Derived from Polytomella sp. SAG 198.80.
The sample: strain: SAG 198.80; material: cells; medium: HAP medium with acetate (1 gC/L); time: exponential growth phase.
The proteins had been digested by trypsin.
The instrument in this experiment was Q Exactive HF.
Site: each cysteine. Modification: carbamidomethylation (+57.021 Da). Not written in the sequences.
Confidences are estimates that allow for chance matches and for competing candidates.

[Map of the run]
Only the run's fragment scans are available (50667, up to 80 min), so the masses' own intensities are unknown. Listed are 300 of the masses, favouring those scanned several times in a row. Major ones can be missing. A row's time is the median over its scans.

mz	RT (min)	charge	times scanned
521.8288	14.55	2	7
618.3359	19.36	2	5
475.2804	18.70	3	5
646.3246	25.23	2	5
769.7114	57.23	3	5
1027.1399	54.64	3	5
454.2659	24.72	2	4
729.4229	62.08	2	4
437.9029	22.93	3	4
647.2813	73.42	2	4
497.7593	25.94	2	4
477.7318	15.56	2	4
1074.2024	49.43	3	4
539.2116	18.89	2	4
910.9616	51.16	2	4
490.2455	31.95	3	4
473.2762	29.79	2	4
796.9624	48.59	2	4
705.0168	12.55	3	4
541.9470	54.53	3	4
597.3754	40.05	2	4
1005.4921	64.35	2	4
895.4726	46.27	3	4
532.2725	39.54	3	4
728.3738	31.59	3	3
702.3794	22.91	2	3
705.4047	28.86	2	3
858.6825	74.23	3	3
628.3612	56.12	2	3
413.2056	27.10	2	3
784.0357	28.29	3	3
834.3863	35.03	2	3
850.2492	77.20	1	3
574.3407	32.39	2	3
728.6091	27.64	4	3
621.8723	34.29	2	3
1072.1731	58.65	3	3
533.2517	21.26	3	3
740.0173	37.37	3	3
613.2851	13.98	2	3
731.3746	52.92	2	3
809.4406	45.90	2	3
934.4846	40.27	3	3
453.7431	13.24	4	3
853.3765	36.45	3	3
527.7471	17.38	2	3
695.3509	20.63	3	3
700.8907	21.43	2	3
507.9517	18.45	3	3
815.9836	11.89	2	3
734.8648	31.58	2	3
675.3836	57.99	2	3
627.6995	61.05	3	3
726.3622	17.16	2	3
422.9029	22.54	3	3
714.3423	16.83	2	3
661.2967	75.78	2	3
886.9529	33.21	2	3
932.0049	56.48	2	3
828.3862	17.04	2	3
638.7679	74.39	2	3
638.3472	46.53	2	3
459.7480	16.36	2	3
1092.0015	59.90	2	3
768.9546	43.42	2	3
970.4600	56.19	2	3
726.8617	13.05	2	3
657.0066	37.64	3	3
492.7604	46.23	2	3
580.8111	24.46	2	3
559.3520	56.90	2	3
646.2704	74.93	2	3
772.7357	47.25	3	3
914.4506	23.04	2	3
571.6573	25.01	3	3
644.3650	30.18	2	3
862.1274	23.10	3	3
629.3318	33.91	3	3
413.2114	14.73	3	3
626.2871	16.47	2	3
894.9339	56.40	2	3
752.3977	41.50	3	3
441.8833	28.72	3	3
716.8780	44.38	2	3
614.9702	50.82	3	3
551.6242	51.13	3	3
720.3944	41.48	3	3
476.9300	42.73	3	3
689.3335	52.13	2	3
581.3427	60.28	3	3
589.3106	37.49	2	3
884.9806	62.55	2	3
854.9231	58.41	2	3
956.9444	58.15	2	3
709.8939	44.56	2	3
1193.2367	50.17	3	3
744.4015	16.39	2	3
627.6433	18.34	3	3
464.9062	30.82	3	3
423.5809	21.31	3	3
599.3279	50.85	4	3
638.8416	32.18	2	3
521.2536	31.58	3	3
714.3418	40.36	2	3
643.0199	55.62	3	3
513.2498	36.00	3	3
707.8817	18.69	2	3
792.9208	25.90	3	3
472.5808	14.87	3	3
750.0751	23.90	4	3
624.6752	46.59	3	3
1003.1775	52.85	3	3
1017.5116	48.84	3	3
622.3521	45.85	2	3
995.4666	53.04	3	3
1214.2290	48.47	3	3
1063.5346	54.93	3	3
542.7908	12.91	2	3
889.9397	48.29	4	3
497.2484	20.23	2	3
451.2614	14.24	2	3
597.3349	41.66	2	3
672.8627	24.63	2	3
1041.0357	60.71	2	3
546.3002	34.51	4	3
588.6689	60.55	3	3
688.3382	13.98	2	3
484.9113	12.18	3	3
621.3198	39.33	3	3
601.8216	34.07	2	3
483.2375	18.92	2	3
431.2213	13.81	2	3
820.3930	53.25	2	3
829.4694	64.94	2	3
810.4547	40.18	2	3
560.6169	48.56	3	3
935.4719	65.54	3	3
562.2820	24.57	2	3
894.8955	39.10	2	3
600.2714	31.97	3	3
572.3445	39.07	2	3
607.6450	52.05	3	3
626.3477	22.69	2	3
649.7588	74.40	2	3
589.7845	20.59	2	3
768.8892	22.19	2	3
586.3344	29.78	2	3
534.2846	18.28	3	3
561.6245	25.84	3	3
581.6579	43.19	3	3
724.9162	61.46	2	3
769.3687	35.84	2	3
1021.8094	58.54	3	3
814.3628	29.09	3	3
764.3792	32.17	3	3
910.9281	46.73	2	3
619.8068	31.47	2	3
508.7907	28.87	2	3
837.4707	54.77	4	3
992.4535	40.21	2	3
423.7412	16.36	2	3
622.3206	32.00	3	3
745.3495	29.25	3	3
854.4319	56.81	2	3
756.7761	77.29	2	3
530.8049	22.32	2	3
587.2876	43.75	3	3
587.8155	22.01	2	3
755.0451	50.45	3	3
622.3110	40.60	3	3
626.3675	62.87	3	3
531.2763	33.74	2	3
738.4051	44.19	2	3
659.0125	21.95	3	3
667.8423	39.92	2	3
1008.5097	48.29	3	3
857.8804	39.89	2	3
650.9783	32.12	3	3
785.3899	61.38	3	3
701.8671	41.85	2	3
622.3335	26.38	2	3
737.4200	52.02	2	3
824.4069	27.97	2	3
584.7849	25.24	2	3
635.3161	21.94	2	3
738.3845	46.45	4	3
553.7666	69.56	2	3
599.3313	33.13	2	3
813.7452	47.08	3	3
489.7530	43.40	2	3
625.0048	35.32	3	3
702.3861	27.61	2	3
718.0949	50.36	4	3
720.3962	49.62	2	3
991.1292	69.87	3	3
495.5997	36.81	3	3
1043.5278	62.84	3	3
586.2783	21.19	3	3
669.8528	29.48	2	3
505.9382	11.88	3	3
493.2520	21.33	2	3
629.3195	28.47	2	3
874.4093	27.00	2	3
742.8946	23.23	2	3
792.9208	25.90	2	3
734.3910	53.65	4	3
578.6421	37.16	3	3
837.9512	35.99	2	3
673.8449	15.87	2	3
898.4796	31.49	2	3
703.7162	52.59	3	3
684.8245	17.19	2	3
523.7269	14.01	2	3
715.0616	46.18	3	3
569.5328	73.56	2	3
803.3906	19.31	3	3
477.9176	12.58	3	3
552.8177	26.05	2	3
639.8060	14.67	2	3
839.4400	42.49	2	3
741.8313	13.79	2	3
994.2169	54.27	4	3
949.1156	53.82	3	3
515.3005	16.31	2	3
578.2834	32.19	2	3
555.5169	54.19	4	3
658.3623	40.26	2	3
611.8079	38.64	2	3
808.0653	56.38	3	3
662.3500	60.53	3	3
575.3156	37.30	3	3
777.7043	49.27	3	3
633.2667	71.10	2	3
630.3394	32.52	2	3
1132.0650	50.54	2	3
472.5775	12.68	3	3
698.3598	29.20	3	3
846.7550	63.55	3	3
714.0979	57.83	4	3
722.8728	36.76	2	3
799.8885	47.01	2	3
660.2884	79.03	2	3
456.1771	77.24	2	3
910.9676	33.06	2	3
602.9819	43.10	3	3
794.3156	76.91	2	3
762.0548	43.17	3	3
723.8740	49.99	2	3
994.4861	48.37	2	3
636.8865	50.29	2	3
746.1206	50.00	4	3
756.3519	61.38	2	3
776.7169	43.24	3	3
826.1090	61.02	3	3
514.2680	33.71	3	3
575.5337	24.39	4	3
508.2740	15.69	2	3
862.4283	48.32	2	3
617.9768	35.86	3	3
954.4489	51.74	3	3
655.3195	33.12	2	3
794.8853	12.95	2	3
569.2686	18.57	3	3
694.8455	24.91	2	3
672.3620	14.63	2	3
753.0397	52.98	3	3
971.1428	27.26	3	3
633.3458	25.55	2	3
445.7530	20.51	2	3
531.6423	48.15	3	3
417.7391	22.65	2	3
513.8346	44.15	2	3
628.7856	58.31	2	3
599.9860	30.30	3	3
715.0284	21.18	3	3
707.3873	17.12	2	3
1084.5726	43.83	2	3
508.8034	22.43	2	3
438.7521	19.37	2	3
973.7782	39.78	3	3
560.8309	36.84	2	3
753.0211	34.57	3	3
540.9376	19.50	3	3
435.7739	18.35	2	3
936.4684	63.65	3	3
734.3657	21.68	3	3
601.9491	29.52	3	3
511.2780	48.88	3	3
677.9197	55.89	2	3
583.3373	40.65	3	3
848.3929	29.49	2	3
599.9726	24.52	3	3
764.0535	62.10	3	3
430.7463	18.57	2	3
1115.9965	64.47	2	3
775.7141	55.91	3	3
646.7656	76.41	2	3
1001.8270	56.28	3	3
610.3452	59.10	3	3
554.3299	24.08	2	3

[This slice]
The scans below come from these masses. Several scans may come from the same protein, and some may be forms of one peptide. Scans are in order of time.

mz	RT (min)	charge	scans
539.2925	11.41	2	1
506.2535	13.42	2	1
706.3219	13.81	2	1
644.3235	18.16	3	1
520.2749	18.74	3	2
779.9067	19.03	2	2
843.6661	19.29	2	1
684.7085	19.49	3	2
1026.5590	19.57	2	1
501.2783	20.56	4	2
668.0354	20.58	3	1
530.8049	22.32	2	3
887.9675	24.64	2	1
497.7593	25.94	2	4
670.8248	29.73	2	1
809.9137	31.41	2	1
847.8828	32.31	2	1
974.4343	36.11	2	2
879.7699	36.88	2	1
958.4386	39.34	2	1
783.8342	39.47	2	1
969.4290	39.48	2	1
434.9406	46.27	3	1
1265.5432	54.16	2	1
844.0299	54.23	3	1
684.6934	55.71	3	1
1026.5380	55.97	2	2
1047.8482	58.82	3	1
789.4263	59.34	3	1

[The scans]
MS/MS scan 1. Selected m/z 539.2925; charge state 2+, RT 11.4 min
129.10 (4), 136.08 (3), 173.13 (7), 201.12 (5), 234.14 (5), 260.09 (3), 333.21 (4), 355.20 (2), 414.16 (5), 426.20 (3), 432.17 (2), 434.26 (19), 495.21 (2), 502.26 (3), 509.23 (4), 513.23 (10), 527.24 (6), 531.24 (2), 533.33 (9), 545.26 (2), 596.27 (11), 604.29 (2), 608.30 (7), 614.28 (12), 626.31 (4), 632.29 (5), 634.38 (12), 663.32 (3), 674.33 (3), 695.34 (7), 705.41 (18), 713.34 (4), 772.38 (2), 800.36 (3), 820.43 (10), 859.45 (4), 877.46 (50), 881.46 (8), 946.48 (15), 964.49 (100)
Peptide call: ISGDATVTVSK
Chance of being right: 99%
Competing matches: -
Identified fragments:
* 129.10 = y1-H2O
* 173.13 = a2
* 201.12 = b2
* 234.14 = y2
* 260.09 = internal-SGD
* 333.21 = y3
* 426.20 = b5-H2O
* 434.26 = y4
* 527.24 = b6-H2O
* 533.33 = y5
* 545.26 = b6
* 626.31 = b7-H2O
* 634.38 = y6
* 705.41 = y7
* 820.43 = y8
* 859.45 = y9-H2O
* 877.46 = y9
* 946.48 = y10-H2O
* 964.49 = y10

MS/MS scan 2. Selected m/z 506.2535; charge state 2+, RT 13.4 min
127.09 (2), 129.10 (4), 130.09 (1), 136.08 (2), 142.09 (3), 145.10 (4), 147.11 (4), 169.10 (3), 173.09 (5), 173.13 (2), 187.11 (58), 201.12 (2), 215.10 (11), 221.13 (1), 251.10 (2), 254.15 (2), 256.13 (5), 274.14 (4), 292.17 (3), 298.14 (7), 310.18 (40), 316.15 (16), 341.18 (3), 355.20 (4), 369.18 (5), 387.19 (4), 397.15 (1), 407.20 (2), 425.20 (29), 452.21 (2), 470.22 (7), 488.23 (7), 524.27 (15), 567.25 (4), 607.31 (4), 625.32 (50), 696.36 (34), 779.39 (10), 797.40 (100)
Peptide call: DVTATVDYK
Chance of being right: 99%
Competing matches: -
Identified fragments:
* 129.10 = y1-H2O
* 130.09 = y1-NH3
* 136.08 = imm Y
* 145.10 = internal-TA-CO
* 147.11 = y1
* 173.09 = internal-TA
* 173.13 = internal-VT-CO
* 187.11 = a2
* 201.12 = internal-VT
* 215.10 = b2
* 256.13 = internal-TAT-H2O
* 274.14 = internal-TAT
* 292.17 = y2-H2O
* 298.14 = b3-H2O
* 310.18 = y2
* 316.15 = b3
* 369.18 = b4-H2O
* 387.19 = b4
* 425.20 = y3
* 470.22 = b5-H2O
* 488.23 = b5
* 524.27 = y4
* 607.31 = y5-H2O
* 625.32 = y5
* 696.36 = y6
* 779.39 = y7-H2O
* 797.40 = y7

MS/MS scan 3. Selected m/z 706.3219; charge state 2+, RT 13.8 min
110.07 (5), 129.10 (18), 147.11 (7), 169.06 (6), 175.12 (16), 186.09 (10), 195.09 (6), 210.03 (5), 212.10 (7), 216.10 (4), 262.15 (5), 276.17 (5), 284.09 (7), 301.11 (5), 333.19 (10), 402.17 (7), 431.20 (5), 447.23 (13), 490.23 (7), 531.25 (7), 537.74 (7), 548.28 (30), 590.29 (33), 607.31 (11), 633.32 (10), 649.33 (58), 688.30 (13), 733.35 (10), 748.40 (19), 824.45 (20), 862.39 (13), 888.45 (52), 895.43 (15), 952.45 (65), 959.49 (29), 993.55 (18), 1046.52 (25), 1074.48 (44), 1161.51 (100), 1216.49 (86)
Peptide call: no peptide assigned

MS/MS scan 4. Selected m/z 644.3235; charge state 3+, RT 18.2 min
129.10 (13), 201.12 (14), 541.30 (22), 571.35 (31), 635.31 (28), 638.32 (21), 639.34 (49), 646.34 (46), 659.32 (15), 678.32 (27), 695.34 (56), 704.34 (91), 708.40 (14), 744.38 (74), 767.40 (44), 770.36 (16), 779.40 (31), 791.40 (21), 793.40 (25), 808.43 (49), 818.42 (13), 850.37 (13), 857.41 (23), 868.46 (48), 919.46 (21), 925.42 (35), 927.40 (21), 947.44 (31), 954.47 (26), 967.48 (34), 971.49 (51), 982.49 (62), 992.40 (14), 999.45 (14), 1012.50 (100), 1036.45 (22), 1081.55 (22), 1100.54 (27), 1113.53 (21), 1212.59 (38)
Peptide call: QSEVGLVRDPATGDMVEK
Chance of being right: 90%
Competing matches: -
Identified fragments:
* 129.10 = y1-H2O
* 638.32 = parent-H2O^3
* 659.32 = y12^2
* 678.32 = y6
* 704.34 = b14-H2O^2
* 744.38 = y14^2
* 770.36 = b15-NH3^2
* 947.44 = y9
* 967.48 = b9-NH3
* 1081.55 = b10

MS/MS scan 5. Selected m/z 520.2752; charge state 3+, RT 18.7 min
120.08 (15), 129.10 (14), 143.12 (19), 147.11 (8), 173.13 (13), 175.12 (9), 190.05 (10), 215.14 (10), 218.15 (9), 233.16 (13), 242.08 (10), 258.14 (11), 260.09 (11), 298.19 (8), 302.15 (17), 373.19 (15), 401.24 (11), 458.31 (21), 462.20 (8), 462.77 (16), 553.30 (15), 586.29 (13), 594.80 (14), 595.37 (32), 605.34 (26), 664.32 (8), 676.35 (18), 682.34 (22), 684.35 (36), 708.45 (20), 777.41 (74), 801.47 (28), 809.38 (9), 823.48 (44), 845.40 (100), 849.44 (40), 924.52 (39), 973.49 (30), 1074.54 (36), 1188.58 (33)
Peptide call: GLTVNTKYEFSTAK
Chance of being right: 99%
Competing matches: -
Identified fragments:
* 120.08 = imm F
* 129.10 = y1-H2O
* 143.12 = a2
* 147.11 = y1
* 218.15 = y2
* 553.30 = y5
* 586.29 = y10-NH3^2
* 594.80 = y10^2
* 664.32 = y6-H2O
* 682.34 = y6
* 845.40 = y7
* 973.49 = y8
* 1074.54 = y9
* 1188.58 = y10

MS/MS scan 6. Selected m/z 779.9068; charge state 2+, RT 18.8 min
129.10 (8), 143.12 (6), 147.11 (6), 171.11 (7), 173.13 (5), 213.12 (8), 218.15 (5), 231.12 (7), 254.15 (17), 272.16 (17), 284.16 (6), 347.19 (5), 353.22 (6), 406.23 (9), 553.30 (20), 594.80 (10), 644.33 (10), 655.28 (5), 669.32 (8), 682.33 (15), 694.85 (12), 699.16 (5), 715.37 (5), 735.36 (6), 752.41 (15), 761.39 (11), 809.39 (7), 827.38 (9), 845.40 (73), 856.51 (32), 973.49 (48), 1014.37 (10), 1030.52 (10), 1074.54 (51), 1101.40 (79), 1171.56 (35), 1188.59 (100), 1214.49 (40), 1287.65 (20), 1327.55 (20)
The same neutral mass as scan 5, at another charge and at about the same time. Recurring here: scan 5's y2, y5, y6, y7, y8, y9, y10 and y10^2.
Peptide call: GLTVNTKYEFSTAK
Chance of being right: 99%
Competing matches: -
Identified fragments:
* 129.10 = y1-H2O
* 143.12 = a2
* 147.11 = y1
* 171.11 = b2
* 218.15 = y2
* 254.15 = b3-H2O
* 272.16 = b3
* 353.22 = b4-H2O
* 406.23 = y4
* 553.30 = y5
* 594.80 = y10^2
* 644.33 = y11^2
* 682.33 = y6
* 694.85 = y12^2
* 827.38 = y7-H2O
* 845.40 = y7
* 973.49 = y8
* 1074.54 = y9
* 1171.56 = y10-NH3
* 1188.59 = y10
* 1287.65 = y11

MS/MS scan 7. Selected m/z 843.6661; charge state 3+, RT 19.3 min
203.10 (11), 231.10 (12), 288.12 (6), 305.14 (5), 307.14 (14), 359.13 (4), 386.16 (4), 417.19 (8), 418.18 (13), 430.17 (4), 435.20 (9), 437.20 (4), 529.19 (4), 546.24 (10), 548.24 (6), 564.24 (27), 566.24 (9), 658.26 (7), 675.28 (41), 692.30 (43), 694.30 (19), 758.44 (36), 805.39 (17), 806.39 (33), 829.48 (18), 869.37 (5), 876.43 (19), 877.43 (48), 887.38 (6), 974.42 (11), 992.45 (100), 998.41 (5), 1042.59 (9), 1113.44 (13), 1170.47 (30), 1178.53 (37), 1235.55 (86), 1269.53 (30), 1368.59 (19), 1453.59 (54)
Peptide call: none found

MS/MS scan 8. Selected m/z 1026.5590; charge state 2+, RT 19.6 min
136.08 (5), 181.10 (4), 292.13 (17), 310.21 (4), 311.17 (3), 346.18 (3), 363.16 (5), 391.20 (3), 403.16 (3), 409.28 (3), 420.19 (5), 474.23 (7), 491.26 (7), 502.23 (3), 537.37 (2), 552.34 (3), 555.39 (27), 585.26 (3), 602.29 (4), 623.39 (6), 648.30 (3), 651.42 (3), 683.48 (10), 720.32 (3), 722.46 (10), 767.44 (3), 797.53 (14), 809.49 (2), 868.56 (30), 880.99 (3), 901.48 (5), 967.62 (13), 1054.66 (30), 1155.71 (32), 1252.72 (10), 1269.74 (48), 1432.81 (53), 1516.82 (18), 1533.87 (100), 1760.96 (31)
Peptide call: YQAGVTYNTSVANKPLVVK
Chance of being right: 99%
Competing matches: -
Identified fragments:
* 136.08 = imm Y
* 292.13 = b2
* 310.21 = internal-PLV
* 363.16 = b3
* 403.16 = b4-NH3
* 409.28 = internal-PLVV
* 420.19 = b4
* 502.23 = b5-NH3
* 555.39 = y5
* 602.29 = b6-H2O
* 683.48 = y6
* 767.44 = y14^2
* 797.53 = y7
* 868.56 = y8
* 880.99 = y17^2
* 967.62 = y9
* 1054.66 = y10
* 1155.71 = y11
* 1252.72 = y12-NH3
* 1269.74 = y12
* 1432.81 = y13
* 1516.82 = y14-NH3
* 1533.87 = y14
* 1760.96 = y17

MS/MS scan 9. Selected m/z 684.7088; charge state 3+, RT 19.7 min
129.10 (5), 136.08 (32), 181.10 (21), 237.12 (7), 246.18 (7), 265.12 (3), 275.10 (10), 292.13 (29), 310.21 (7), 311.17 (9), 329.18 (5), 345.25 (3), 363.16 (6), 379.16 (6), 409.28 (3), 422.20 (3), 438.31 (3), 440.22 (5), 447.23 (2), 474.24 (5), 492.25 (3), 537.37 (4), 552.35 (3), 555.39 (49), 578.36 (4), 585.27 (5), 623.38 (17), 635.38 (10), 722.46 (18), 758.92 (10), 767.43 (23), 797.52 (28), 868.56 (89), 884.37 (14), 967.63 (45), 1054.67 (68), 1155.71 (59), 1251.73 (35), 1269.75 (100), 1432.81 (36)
The same neutral mass as scan 8, in a different charge state and at about the same time. Shared peaks include scan 8's y7, y8, y9, y10, y11, y12, y13 and y14^2.
Peptide call: YQAGVTYNTSVANKPLVVK
Chance of being right: 99%
Competing matches: -
Identified fragments:
* 129.10 = y1-H2O
* 136.08 = imm Y
* 237.12 = internal-TY-CO
* 246.18 = y2
* 265.12 = internal-TY
* 275.10 = b2-NH3
* 292.13 = b2
* 310.21 = internal-PLV
* 329.18 = internal-AGVT
* 345.25 = y3
* 363.16 = b3
* 379.16 = internal-TYN
* 409.28 = internal-PLVV
* 438.31 = internal-KPLV
* 555.39 = y5
* 578.36 = y11^2
* 635.38 = y12^2
* 758.92 = y14-NH3^2
* 767.43 = y14^2
* 797.52 = y7
* 868.56 = y8
* 967.63 = y9
* 1054.67 = y10
* 1155.71 = y11
* 1251.73 = y12-H2O
* 1269.75 = y12
* 1432.81 = y13

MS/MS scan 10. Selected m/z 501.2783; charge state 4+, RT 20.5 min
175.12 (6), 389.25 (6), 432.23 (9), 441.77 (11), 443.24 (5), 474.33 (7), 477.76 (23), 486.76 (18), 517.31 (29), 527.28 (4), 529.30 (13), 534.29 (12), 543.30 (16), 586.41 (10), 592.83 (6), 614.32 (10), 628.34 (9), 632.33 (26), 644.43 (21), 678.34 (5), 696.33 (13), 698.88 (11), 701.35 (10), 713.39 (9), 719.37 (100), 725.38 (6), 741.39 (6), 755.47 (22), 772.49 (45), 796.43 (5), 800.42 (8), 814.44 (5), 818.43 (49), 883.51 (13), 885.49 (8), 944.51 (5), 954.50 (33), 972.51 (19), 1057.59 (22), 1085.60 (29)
Peptide call: VKRDDVTASLVVSDQTLR
Chance of being right: 99%
Competing matches: -
Identified fragments:
* 175.12 = y1
* 389.25 = y3
* 443.24 = b8^2
* 477.76 = b9-H2O^2
* 486.76 = b9^2
* 517.31 = y4
* 534.29 = b10-H2O^2
* 543.30 = b10^2
* 592.83 = b11^2
* 614.32 = b5
* 632.33 = y5
* 701.35 = y6-H2O
* 713.39 = b6
* 719.37 = y6
* 796.43 = b7-H2O
* 800.42 = y7-H2O
* 814.44 = b7
* 818.43 = y7
* 885.49 = b8
* 944.51 = a9
* 954.50 = b9-H2O
* 972.51 = b9
* 1057.59 = a10
* 1085.60 = b10

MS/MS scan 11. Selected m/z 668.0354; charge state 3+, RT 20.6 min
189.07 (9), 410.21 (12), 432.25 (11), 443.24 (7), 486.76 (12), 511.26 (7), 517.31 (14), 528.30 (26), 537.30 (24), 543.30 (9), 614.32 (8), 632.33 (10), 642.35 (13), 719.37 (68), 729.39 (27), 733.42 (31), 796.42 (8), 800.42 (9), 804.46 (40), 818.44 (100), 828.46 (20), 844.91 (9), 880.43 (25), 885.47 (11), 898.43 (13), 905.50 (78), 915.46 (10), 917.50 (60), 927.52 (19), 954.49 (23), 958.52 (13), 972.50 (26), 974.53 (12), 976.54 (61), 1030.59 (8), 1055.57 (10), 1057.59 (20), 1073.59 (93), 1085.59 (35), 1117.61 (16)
The same neutral mass as scan 10, in a different charge state and at about the same time. Recurring here: scan 10's b9, b9^2, b10, b10^2, y4, y5, y6 and y7.
Peptide call: VKRDDVTASLVVSDQTLR
Chance of being right: 90%
Competing matches: -
Identified fragments:
* 443.24 = b8^2
* 486.76 = b9^2
* 517.31 = y4
* 543.30 = b10^2
* 614.32 = b5
* 632.33 = y5
* 719.37 = y6
* 796.42 = b7-H2O
* 800.42 = y7-H2O
* 818.44 = y7
* 885.47 = b8
* 917.50 = y8
* 954.49 = b9-H2O
* 972.50 = b9
* 1030.59 = y9
* 1057.59 = a10
* 1085.59 = b10
* 1117.61 = y10

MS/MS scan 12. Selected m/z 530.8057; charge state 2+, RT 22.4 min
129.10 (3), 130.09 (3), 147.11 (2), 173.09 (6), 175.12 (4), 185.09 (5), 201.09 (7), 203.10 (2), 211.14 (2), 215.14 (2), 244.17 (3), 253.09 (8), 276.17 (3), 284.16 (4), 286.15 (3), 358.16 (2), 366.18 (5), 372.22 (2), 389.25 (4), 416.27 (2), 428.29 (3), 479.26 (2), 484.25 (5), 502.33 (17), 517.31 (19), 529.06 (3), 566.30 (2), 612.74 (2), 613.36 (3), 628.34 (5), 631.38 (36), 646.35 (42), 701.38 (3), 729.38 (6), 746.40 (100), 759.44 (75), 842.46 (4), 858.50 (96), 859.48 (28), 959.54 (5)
Peptide call: TTVLETLQR
Chance of being right: 99%
Competing matches: -
Identified fragments:
* 175.12 = y1
* 185.09 = b2-H2O
* 203.10 = b2
* 215.14 = internal-TL
* 284.16 = b3-H2O
* 286.15 = y2-NH3
* 416.27 = y3
* 517.31 = y4
* 628.34 = y5-H2O
* 646.35 = y5
* 759.44 = y6
* 858.50 = y7
* 959.54 = y8

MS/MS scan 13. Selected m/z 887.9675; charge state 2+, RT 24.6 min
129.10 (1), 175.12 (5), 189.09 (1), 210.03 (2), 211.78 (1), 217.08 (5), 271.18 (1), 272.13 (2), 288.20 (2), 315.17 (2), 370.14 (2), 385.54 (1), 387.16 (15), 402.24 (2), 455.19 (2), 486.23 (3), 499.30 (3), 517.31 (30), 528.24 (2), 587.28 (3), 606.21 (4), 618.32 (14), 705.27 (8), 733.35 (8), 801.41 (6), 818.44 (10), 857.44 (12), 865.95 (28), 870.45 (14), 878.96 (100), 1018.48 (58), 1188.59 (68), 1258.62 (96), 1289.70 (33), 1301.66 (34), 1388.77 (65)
Relative to scan 10, the neutral mass is about 227.16 Da lighter. The peaks in common include scan 10's y1, y4 and y7. Moved by the same mass: that scan's b5 to 387.16 (b3 here), b6 to 486.23 (b4 here), b7 to 587.28 (b5 here).
Peptide call: RDDVTASLVVSDQTLR
Chance of being right: 99%
Competing matches: -
Identified fragments:
* 175.12 = y1
* 271.18 = y2-NH3
* 272.13 = b2
* 288.20 = y2
* 370.14 = b3-NH3
* 387.16 = b3
* 486.23 = b4
* 499.30 = y4-H2O
* 517.31 = y4
* 587.28 = b5
* 801.41 = y7-NH3
* 818.44 = y7
* 878.96 = parent-H2O^2
* 1258.62 = b12
* 1289.70 = y12
* 1388.77 = y13

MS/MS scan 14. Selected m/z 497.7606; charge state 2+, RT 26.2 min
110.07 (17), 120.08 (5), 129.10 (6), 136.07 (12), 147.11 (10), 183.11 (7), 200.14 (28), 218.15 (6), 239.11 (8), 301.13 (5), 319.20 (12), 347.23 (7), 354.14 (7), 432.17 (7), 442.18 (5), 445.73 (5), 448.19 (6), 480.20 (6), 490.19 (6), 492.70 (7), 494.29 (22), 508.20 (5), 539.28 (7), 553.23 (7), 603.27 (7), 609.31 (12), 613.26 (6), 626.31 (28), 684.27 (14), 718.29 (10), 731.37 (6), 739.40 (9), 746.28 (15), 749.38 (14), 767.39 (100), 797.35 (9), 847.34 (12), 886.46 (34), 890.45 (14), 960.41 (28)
Peptide call: NLGTDFSLK
Chance of being right: 99%
Competing matches: -
Identified fragments:
* 120.08 = imm F
* 129.10 = y1-H2O
* 147.11 = y1
* 200.14 = a2
* 347.23 = y3
* 494.29 = y4
* 718.29 = b7-NH3
* 749.38 = y7-H2O
* 767.39 = y7

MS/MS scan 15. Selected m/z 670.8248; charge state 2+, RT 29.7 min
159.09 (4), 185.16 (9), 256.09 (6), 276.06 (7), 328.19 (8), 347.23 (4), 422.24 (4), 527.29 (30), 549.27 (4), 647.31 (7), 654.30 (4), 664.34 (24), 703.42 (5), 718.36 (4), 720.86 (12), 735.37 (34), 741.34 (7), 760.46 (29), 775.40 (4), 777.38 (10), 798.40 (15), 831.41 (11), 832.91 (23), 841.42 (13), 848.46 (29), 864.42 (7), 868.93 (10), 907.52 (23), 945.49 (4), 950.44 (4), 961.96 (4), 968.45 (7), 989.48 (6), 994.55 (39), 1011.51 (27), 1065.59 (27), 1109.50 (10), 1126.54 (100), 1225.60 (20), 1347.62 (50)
Peptide call: DCASFGGSLVLSK
Chance of being right: 90%
Competing matches: -
Identified fragments:
* 276.06 = b2
* 347.23 = y3
* 760.46 = y8
* 907.52 = y9
* 994.55 = y10
* 1065.59 = y11

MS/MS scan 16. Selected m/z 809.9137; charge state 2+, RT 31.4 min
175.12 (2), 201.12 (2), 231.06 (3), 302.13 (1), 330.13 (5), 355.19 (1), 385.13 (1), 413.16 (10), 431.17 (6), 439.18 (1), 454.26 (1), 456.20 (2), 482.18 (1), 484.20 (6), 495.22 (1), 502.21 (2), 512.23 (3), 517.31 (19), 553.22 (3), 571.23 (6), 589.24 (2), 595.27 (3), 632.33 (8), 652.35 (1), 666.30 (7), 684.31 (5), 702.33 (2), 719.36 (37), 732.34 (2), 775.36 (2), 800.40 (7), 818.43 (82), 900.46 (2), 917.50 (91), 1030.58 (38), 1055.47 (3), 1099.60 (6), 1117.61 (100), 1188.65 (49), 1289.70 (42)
Against scan 13, this peptide measures about 156.11 Da lighter. Recurring here: scan 13's y1, y4, y7 and y12. Shifted by that mass: scan 13's b3 to 231.06 (b2 here), b4 to 330.13 (b3 here), b5 to 431.17 (b4 here).
Peptide call: DDVTASLVVSDQTLR
Chance of being right: 99%
Competing matches: -
Identified fragments:
* 175.12 = y1
* 201.12 = internal-VT
* 231.06 = b2
* 302.13 = a3
* 330.13 = b3
* 413.16 = b4-H2O
* 431.17 = b4
* 484.20 = b5-H2O
* 502.21 = b5
* 517.31 = y4
* 571.23 = b6-H2O
* 589.24 = b6
* 632.33 = y5
* 684.31 = b7-H2O
* 702.33 = b7
* 719.36 = y6
* 818.43 = y7
* 900.46 = b9
* 917.50 = y8
* 1030.58 = y9
* 1099.60 = y10-H2O
* 1117.61 = y10
* 1188.65 = y11
* 1289.70 = y12

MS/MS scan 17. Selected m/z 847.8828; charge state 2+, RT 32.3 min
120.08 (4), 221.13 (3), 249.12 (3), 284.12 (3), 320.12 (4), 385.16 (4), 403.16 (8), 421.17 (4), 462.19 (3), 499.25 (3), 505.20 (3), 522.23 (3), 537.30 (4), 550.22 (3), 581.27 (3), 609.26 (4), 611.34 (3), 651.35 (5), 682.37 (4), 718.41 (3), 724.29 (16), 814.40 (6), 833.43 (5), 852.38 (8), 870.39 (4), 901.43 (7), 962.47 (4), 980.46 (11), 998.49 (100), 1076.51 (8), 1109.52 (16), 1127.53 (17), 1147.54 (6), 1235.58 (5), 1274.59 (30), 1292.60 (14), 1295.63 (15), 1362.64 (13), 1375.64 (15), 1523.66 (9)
Peptide call: DGFTFEPSYNFDKK
Chance of being right: 99%
Competing matches: -
Identified fragments:
* 120.08 = imm F
* 221.13 = internal-FT-CO
* 249.12 = internal-FT
* 320.12 = b3
* 403.16 = b4-H2O
* 421.17 = b4
* 462.19 = internal-PSYN
* 537.30 = y4
* 550.22 = b5-H2O
* 609.26 = internal-PSYNF
* 651.35 = y5
* 724.29 = internal-PSYNFD
* 814.40 = y6
* 901.43 = y7
* 998.49 = y8
* 1109.52 = y9-H2O
* 1127.53 = y9
* 1274.59 = y10
* 1375.64 = y11

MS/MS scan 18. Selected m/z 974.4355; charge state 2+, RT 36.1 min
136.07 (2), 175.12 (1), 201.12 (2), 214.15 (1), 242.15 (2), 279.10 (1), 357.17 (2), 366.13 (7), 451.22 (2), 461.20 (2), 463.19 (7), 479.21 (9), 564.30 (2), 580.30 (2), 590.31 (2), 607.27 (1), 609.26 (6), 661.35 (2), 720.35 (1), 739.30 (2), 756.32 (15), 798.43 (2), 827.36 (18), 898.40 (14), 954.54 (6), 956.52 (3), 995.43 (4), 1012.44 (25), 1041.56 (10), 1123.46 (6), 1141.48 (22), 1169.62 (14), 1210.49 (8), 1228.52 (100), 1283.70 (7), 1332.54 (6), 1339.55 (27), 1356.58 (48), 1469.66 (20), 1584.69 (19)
Peptide call: LSYDLQSENAAFEW(diox)SR
Chance of being right: 85%
Competing matches: -
Identified fragments:
* 136.07 = imm Y
* 175.12 = y1
* 201.12 = b2
* 214.15 = internal-LQ-CO
* 242.15 = internal-LQ
* 279.10 = internal-YD
* 357.17 = internal-DLQ
* 366.13 = internal-SYD
* 451.22 = a4
* 461.20 = b4-H2O
* 463.19 = y3-NH3
* 479.21 = b4
* 609.26 = y4
* 720.35 = b6
* 739.30 = y5-NH3
* 756.32 = y5
* 827.36 = y6
* 898.40 = y7
* 1012.44 = y8
* 1123.46 = y9-H2O
* 1141.48 = y9
* 1210.49 = y10-H2O
* 1228.52 = y10
* 1339.55 = y11-NH3
* 1356.58 = y11
* 1469.66 = y12
* 1584.69 = y13

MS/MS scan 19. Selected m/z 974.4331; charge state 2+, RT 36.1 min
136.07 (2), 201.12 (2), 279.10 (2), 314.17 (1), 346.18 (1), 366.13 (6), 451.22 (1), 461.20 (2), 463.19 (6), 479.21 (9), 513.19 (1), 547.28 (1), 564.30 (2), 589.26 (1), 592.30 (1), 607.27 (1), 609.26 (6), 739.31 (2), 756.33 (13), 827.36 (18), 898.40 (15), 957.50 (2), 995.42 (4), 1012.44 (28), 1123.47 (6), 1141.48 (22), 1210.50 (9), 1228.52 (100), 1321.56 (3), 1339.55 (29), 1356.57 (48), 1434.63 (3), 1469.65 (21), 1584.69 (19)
Same precursor as scan 18 and at about the same time. Shared peaks include that scan's y6, y7, y8, y9, y10, y11, y12 and y13.
Peptide call: LSYDLQSENAAFEW(diox)SR
Chance of being right: 85%
Competing matches: -
Identified fragments:
* 136.07 = imm Y
* 201.12 = b2
* 279.10 = internal-YD
* 346.18 = b3-H2O
* 366.13 = internal-SYD
* 451.22 = a4
* 461.20 = b4-H2O
* 463.19 = y3-NH3
* 479.21 = b4
* 564.30 = a5
* 592.30 = b5
* 609.26 = y4
* 739.31 = y5-NH3
* 756.33 = y5
* 827.36 = y6
* 898.40 = y7
* 995.42 = y8-NH3
* 1012.44 = y8
* 1123.47 = y9-H2O
* 1141.48 = y9
* 1210.50 = y10-H2O
* 1228.52 = y10
* 1339.55 = y11-NH3
* 1356.57 = y11
* 1469.65 = y12
* 1584.69 = y13

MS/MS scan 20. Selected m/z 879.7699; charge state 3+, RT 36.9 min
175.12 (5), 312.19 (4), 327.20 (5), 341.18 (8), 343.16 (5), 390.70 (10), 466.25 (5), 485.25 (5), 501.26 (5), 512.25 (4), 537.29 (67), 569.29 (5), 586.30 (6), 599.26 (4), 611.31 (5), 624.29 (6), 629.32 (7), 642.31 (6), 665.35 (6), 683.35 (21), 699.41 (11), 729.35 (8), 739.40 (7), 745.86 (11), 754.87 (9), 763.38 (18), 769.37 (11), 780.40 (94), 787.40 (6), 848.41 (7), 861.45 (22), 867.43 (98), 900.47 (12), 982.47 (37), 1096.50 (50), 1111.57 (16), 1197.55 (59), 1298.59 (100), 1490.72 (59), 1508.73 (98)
Peptide call: VAAGSSGVGTITQPLTTNDSPPTYFR
Chance of being right: 99%
Competing matches: -
Identified fragments:
* 175.12 = y1
* 312.19 = internal-PLT
* 390.70 = y6^2
* 485.25 = y3
* 512.25 = b7-H2O
* 586.30 = y4
* 611.31 = b8-H2O
* 629.32 = b8
* 642.31 = internal-PLTTND
* 665.35 = y5-H2O
* 683.35 = y5
* 745.86 = y13-H2O^2
* 754.87 = y13^2
* 763.38 = y6-NH3
* 769.37 = b10-H2O
* 780.40 = y6
* 787.40 = b10
* 867.43 = y7
* 900.47 = b11
* 982.47 = y8
* 1096.50 = y9
* 1111.57 = b13-H2O
* 1197.55 = y10
* 1298.59 = y11
* 1490.72 = y13-H2O
* 1508.73 = y13

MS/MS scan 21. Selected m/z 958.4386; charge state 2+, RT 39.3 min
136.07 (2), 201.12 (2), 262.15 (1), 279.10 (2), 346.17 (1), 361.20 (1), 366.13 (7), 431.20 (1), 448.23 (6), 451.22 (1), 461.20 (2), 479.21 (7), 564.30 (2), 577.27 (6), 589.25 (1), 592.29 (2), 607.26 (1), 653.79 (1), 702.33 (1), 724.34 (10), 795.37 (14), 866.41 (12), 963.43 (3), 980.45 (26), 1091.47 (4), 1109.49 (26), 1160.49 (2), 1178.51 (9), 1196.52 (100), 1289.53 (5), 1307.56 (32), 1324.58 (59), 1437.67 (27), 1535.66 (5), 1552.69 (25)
Compared with scan 19, this peptide measures about 31.99 Da lighter. The peaks in common include that scan's b2, b4 and b5. Shifted by that mass: that scan's y4 to 577.27, y5 to 724.34, y6 to 795.37, y7 to 866.41, y8 to 980.45.
Peptide call: LSYDLQSENAAFEWSR
Chance of being right: 99%
Competing matches: -
Identified fragments:
* 136.07 = imm Y
* 201.12 = b2
* 262.15 = y2
* 279.10 = internal-YD
* 346.17 = b3-H2O
* 366.13 = internal-SYD
* 431.20 = y3-NH3
* 448.23 = y3
* 451.22 = a4
* 461.20 = b4-H2O
* 479.21 = b4
* 564.30 = a5
* 577.27 = y4
* 592.29 = b5
* 653.79 = y11-H2O^2
* 724.34 = y5
* 795.37 = y6
* 866.41 = y7
* 963.43 = y8-NH3
* 980.45 = y8
* 1109.49 = y9
* 1178.51 = y10-H2O
* 1196.52 = y10
* 1307.56 = y11-NH3
* 1324.58 = y11
* 1437.67 = y12
* 1535.66 = y13-NH3
* 1552.69 = y13

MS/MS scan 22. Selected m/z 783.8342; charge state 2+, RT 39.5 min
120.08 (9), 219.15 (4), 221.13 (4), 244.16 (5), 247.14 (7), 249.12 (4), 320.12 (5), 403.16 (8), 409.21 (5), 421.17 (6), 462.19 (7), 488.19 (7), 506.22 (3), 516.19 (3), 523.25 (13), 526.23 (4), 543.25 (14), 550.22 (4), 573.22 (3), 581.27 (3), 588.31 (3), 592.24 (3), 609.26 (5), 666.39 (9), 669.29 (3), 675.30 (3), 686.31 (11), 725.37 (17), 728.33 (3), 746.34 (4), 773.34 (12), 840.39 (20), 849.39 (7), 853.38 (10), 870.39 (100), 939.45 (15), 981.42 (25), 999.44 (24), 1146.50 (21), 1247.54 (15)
Relative to scan 17, this peptide measures about 128.10 Da lighter. The peaks in common include scan 17's b3 and b4. Shifted by that mass: that scan's y4 to 409.21 (y3 here), y5 to 523.25 (y4 here), y6 to 686.31 (y5 here), y7 to 773.34 (y6 here), y8 to 870.39 (y7 here).
Peptide call: DGFTFEPSYNFDK
Chance of being right: 99%
Competing matches: -
Identified fragments:
* 120.08 = imm F
* 221.13 = internal-FT-CO
* 249.12 = internal-FT
* 320.12 = b3
* 403.16 = b4-H2O
* 409.21 = y3
* 421.17 = b4
* 462.19 = internal-PSYN
* 506.22 = y4-NH3
* 523.25 = y4
* 550.22 = b5-H2O
* 609.26 = internal-PSYNF
* 669.29 = y5-NH3
* 686.31 = y5
* 773.34 = y6
* 853.38 = y7-NH3
* 870.39 = y7
* 981.42 = y8-H2O
* 999.44 = y8
* 1146.50 = y9
* 1247.54 = y10

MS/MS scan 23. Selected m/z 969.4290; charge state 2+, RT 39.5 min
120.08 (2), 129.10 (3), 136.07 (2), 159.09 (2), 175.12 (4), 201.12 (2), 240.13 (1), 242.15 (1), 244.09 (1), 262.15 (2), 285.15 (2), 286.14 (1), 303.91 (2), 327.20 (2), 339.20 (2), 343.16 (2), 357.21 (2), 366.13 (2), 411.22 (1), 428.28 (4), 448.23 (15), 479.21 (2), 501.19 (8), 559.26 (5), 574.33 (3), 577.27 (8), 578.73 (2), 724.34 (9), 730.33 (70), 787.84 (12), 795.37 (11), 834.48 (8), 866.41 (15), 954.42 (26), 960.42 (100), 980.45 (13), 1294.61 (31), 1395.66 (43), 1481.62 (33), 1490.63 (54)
Compared with scan 21, the neutral mass is about 21.98 Da heavier. The peaks in common include scan 21's b2, y2, y3, y4, y5, y6, y7 and y8. Shifted by that mass: scan 21's b4 to 501.19.
Peptide call: LSYDLQSENAAFEWSR and a sodium ion in place of a proton (+21.982 Da), position not fixed by the fragments
Chance of being right: 90%
Competing matches: -
Identified fragments:
* 120.08 = imm F
* 136.07 = imm Y
* 159.09 = imm W
* 175.12 = y1
* 201.12 = b2
* 242.15 = internal-LQ
* 244.09 = internal-EN
* 262.15 = y2
* 448.23 = y3
* 501.19 = b4
* 559.26 = y4-H2O
* 577.27 = y4
* 724.34 = y5
* 787.84 = y13^2
* 795.37 = y6
* 866.41 = y7
* 960.42 = parent-H2O^2
* 980.45 = y8
* 1490.63 = b13

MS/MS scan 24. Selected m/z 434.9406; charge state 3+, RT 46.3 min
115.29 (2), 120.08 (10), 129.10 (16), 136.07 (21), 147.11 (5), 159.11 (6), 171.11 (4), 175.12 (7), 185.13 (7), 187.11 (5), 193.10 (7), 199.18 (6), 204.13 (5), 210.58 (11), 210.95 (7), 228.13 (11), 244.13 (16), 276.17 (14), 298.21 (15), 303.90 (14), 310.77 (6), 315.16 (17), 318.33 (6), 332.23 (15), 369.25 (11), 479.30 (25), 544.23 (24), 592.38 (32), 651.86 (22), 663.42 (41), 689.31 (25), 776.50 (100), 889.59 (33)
Peptide call: VSGVALLALFKGK
Chance of being right: 99%
Competing matches: -
Identified fragments:
* 120.08 = imm F
* 129.10 = y1-H2O
* 147.11 = y1
* 159.11 = a2
* 171.11 = internal-VA
* 185.13 = internal-AL
* 187.11 = b2
* 204.13 = y2
* 228.13 = internal-GVA
* 244.13 = b3
* 276.17 = internal-FK
* 298.21 = internal-ALL
* 315.16 = internal-SGVA
* 332.23 = y3
* 369.25 = internal-ALLA
* 479.30 = y4
* 592.38 = y5
* 663.42 = y6
* 776.50 = y7
* 889.59 = y8

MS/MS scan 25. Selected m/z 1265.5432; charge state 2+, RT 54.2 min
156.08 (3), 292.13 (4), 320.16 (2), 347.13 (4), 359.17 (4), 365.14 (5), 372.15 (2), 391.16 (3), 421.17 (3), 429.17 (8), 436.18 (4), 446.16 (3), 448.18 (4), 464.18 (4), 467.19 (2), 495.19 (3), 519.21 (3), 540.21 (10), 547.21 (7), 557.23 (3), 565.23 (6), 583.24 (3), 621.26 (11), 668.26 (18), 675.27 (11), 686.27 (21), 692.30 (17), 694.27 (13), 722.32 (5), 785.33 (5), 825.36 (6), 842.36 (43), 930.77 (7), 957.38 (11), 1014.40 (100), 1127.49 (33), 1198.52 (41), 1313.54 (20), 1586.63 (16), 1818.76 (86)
Peptide call: GDGYAFTPFNFDAIGDGVEQGSEH
Chance of being right: 85%
Competing matches: GDGYATFPFNFDAIGDGVEQGSEH (prob. 10%)
These differ by one swap of neighbours.
Identified fragments (best match):
* 156.08 = y1
* 292.13 = internal-GYA
* 359.17 = internal-PFN
* 372.15 = y3
* 429.17 = y4
* 436.18 = a5
* 446.16 = b5-H2O
* 464.18 = b5
* 540.21 = y5-NH3
* 557.23 = y5
* 621.26 = internal-PFNFD
* 668.26 = y6-H2O
* 686.27 = y6
* 692.30 = internal-PFNFDA
* 694.27 = b7-H2O
* 785.33 = y7
* 842.36 = y8
* 957.38 = y9
* 1014.40 = y10
* 1127.49 = y11
* 1198.52 = y12
* 1313.54 = y13
* 1818.76 = y17

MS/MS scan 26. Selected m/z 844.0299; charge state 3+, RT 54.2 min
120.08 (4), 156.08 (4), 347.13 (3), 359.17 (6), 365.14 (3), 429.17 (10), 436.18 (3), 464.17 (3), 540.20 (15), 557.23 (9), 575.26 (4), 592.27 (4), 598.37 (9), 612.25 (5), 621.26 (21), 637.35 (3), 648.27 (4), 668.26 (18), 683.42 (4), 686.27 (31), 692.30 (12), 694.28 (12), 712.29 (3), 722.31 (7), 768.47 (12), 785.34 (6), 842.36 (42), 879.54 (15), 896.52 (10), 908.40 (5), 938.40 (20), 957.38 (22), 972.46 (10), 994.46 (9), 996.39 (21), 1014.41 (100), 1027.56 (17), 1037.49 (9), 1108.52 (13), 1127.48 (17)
The same neutral mass as scan 25, at another charge and at about the same time. Recurring here: scan 25's y4, y5, y6, y7, y8, y9, y10 and y11.
Peptide call: GDGYAFTPFNFDAIGDGVEQGSEH
Chance of being right: 90%
Competing matches: -
Identified fragments:
* 120.08 = imm F
* 156.08 = y1
* 359.17 = internal-PFN
* 429.17 = y4
* 436.18 = a5
* 464.17 = b5
* 540.20 = y5-NH3
* 557.23 = y5
* 621.26 = internal-PFNFD
* 648.27 = y13-H2O^2
* 668.26 = y6-H2O
* 686.27 = y6
* 692.30 = internal-PFNFDA
* 694.28 = b7-H2O
* 712.29 = b7
* 722.31 = y14-NH3^2
* 785.34 = y7
* 842.36 = y8
* 938.40 = b9-H2O
* 957.38 = y9
* 996.39 = y10-H2O
* 1014.41 = y10
* 1127.48 = y11

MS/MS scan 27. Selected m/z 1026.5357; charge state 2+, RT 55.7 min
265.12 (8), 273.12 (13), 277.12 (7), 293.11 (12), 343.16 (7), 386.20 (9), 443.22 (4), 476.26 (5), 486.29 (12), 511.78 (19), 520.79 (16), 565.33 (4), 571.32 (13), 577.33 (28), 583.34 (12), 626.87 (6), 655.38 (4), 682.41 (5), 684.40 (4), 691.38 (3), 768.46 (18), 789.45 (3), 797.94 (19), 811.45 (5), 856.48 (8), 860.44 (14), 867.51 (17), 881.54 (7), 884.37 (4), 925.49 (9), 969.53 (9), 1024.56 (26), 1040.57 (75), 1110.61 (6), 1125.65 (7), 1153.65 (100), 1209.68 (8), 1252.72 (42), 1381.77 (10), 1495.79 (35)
Peptide call: SGQIGKPSITALVENVYEF
Chance of being right: 99%
Competing matches: -
Identified fragments:
* 265.12 = internal-YE-CO
* 273.12 = b3
* 277.12 = y2-H2O
* 293.11 = internal-YE
* 343.16 = internal-VEN
* 386.20 = b4
* 443.22 = b5
* 476.26 = b10-H2O^2
* 511.78 = b11-H2O^2
* 520.79 = b11^2
* 571.32 = b6
* 577.33 = b12^2
* 583.34 = internal-PSITAL
* 626.87 = b13^2
* 691.38 = b14^2
* 797.94 = b16^2
* 969.53 = b10
* 1040.57 = b11
* 1153.65 = b12
* 1252.72 = b13
* 1381.77 = b14
* 1495.79 = b15

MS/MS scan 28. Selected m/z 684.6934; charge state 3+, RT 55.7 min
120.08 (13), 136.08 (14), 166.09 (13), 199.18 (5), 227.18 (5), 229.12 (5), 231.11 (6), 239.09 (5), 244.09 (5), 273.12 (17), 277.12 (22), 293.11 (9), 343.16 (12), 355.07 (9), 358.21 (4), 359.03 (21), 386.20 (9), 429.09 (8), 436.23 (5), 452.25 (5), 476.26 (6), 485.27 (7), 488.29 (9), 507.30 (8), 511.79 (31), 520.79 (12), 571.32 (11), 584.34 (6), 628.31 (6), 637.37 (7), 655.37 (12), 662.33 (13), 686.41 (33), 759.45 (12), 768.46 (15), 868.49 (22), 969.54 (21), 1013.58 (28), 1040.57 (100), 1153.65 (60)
Same neutral mass as scan 27, at another charge and at about the same time. The peaks in common include that scan's b3, b4, b6, b10, b11, b11^2 and b12.
Peptide call: SGQIGKPSITALVENVYEF
Chance of being right: 90%
Competing matches: -
Identified fragments:
* 120.08 = imm F
* 136.08 = imm Y
* 166.09 = y1
* 229.12 = internal-VE
* 244.09 = internal-EN
* 273.12 = b3
* 277.12 = y2-H2O
* 293.11 = internal-YE
* 343.16 = internal-VEN
* 358.21 = a4
* 386.20 = b4
* 476.26 = b10-H2O^2
* 485.27 = b10^2
* 511.79 = b11-H2O^2
* 520.79 = b11^2
* 571.32 = b6
* 868.49 = b9
* 969.54 = b10
* 1040.57 = b11
* 1153.65 = b12

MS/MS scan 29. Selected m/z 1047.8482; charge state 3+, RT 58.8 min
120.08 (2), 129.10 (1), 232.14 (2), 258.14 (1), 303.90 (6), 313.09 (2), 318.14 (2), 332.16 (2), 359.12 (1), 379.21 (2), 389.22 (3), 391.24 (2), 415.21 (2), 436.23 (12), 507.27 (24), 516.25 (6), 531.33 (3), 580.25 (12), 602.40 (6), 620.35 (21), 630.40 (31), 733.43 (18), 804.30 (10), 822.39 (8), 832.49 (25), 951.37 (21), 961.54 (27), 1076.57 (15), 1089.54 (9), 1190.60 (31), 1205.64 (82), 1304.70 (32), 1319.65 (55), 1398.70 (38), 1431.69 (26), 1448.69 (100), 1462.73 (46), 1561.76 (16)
Peptide call: KIAAFVPM(ox)DGCLNFIEENDEVLIAGFGR
Chance of being right: 99%
Competing matches: -
Identified fragments:
* 120.08 = imm F
* 232.14 = y2
* 359.12 = internal-END
* 379.21 = y3
* 389.22 = internal-AAFV
* 436.23 = y4
* 507.27 = y5
* 531.33 = b5
* 602.40 = a6
* 620.35 = y6
* 630.40 = b6
* 733.43 = y7
* 832.49 = y8
* 961.54 = y9
* 1076.57 = y10
* 1190.60 = y11
* 1319.65 = b12
* 1431.69 = y13-NH3
* 1448.69 = y13
* 1561.76 = y14

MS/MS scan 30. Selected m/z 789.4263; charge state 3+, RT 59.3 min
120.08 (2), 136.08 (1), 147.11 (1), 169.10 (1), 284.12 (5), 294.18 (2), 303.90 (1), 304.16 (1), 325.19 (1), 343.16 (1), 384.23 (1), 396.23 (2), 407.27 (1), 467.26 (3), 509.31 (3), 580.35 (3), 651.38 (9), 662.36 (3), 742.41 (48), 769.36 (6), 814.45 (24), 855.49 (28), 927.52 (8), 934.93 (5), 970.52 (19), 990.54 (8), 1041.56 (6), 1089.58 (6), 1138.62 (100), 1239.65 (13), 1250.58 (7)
Peptide call: APVGAALAYIAETPADLPLVEER
Chance of being right: 99%
Competing matches: -
Identified fragments:
* 136.08 = imm Y
* 169.10 = b2
* 284.12 = internal-PAD
* 304.16 = y2
* 325.19 = b4
* 396.23 = b5
* 467.26 = b6
* 509.31 = internal-PVGAAL
* 580.35 = b7
* 651.38 = b8
* 742.41 = y6
* 814.45 = b9
* 855.49 = y7
* 927.52 = b10
* 970.52 = y8
* 1041.56 = y9
* 1138.62 = y10
* 1239.65 = y11

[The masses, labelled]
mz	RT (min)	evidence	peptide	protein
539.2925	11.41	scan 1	ISGDATVTVSK	Uncharacterized protein (A0A7S0VB51)
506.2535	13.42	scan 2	DVTATVDYK	Uncharacterized protein (A0A7S0VB51)
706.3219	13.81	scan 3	unassigned	-
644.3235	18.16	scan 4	QSEVGLVRDPATGDMVEK	V-type proton ATPase subunit a (A0A7S0VAI9)
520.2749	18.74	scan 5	GLTVNTKYEFSTAK	Uncharacterized protein (A0A7S0VB51)
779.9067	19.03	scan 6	GLTVNTKYEFSTAK	Uncharacterized protein (A0A7S0VB51)
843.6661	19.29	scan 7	unassigned	-
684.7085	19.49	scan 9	YQAGVTYNTSVANKPLVVK	Uncharacterized protein (A0A7S0VB51)
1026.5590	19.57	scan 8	YQAGVTYNTSVANKPLVVK	Uncharacterized protein (A0A7S0VB51)
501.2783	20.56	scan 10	VKRDDVTASLVVSDQTLR	Uncharacterized protein (A0A7S0VB51)
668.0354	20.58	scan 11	VKRDDVTASLVVSDQTLR	Uncharacterized protein (A0A7S0VB51)
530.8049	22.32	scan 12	TTVLETLQR	V-type proton ATPase subunit a (A0A7S0VAI9)
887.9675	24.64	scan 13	RDDVTASLVVSDQTLR	Uncharacterized protein (A0A7S0VB51)
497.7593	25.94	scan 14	NLGTDFSLK	Uncharacterized protein (A0A7S0VB51)
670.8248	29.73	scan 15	DCASFGGSLVLSK	V-type proton ATPase subunit a (A0A7S0VAI9)
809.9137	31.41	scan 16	DDVTASLVVSDQTLR	Uncharacterized protein (A0A7S0VB51)
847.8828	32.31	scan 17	DGFTFEPSYNFDKK	Uncharacterized protein (A0A7S0VB51)
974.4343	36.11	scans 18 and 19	LSYDLQSENAAFEW(diox)SR	Uncharacterized protein (A0A7S0VB51)
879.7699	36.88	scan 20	VAAGSSGVGTITQPLTTNDSPPTYFR	V-type proton ATPase subunit a (A0A7S0VAI9)
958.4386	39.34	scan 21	LSYDLQSENAAFEWSR	Uncharacterized protein (A0A7S0VB51)
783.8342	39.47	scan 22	DGFTFEPSYNFDK	Uncharacterized protein (A0A7S0VB51)
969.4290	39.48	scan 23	LSYDLQSENAAFEWSR plus a sodium ion in place of a proton (+21.982 Da), site not determined	Uncharacterized protein (A0A7S0VB51)
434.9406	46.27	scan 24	VSGVALLALFKGK	40S ribosomal protein S23 (A0A7S0V388)
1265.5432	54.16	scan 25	GDGYAFTPFNFDAIGDGVEQGSEH	V-type proton ATPase subunit a (A0A7S0VAI9)
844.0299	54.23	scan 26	GDGYAFTPFNFDAIGDGVEQGSEH	V-type proton ATPase subunit a (A0A7S0VAI9)
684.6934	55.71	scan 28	SGQIGKPSITALVENVYEF	Uncharacterized protein (A0A7S0VB51)
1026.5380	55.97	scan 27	SGQIGKPSITALVENVYEF	Uncharacterized protein (A0A7S0VB51)
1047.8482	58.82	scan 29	KIAAFVPM(ox)DGCLNFIEENDEVLIAGFGR	40S ribosomal protein S23 (A0A7S0V388)
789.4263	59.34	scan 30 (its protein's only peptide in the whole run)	APVGAALAYIAETPADLPLVEER	Lipoyl-binding domain-containing protein (A0A7S0UNS8) (rests on one peptide)

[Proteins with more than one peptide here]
- Scans 1, 2, 5, 6, 8, 9, 10, 11, 13, 14, 16, 17, 18, 19, 21, 22, 23, 27 and 28: 12 peptides of Uncharacterized protein (PPAR00522_LOCUS17673, A0A7S0VB51, Polytomella parva). These scans cover residues 16-24, 36-53, 60-68, 74-106, 116-126, 149-162, 179-194 and 208-226 of its 226 residues.
- Scans 4, 12, 15, 20, 25 and 26: 5 peptides of V-type proton ATPase subunit a (PPAR00522_LOCUS17434, A0A7S0VAI9, Polytomella parva). These scans cover residues 227-244, 358-392, 521-533 and 838-861 of its 861 residues.
- Scans 24 and 29: 2 peptides of 40S ribosomal protein S23 (PPAR00522_LOCUS13621, A0A7S0V388, Polytomella parva). These scans cover residues 79-106 and 124-136 of its 142 residues.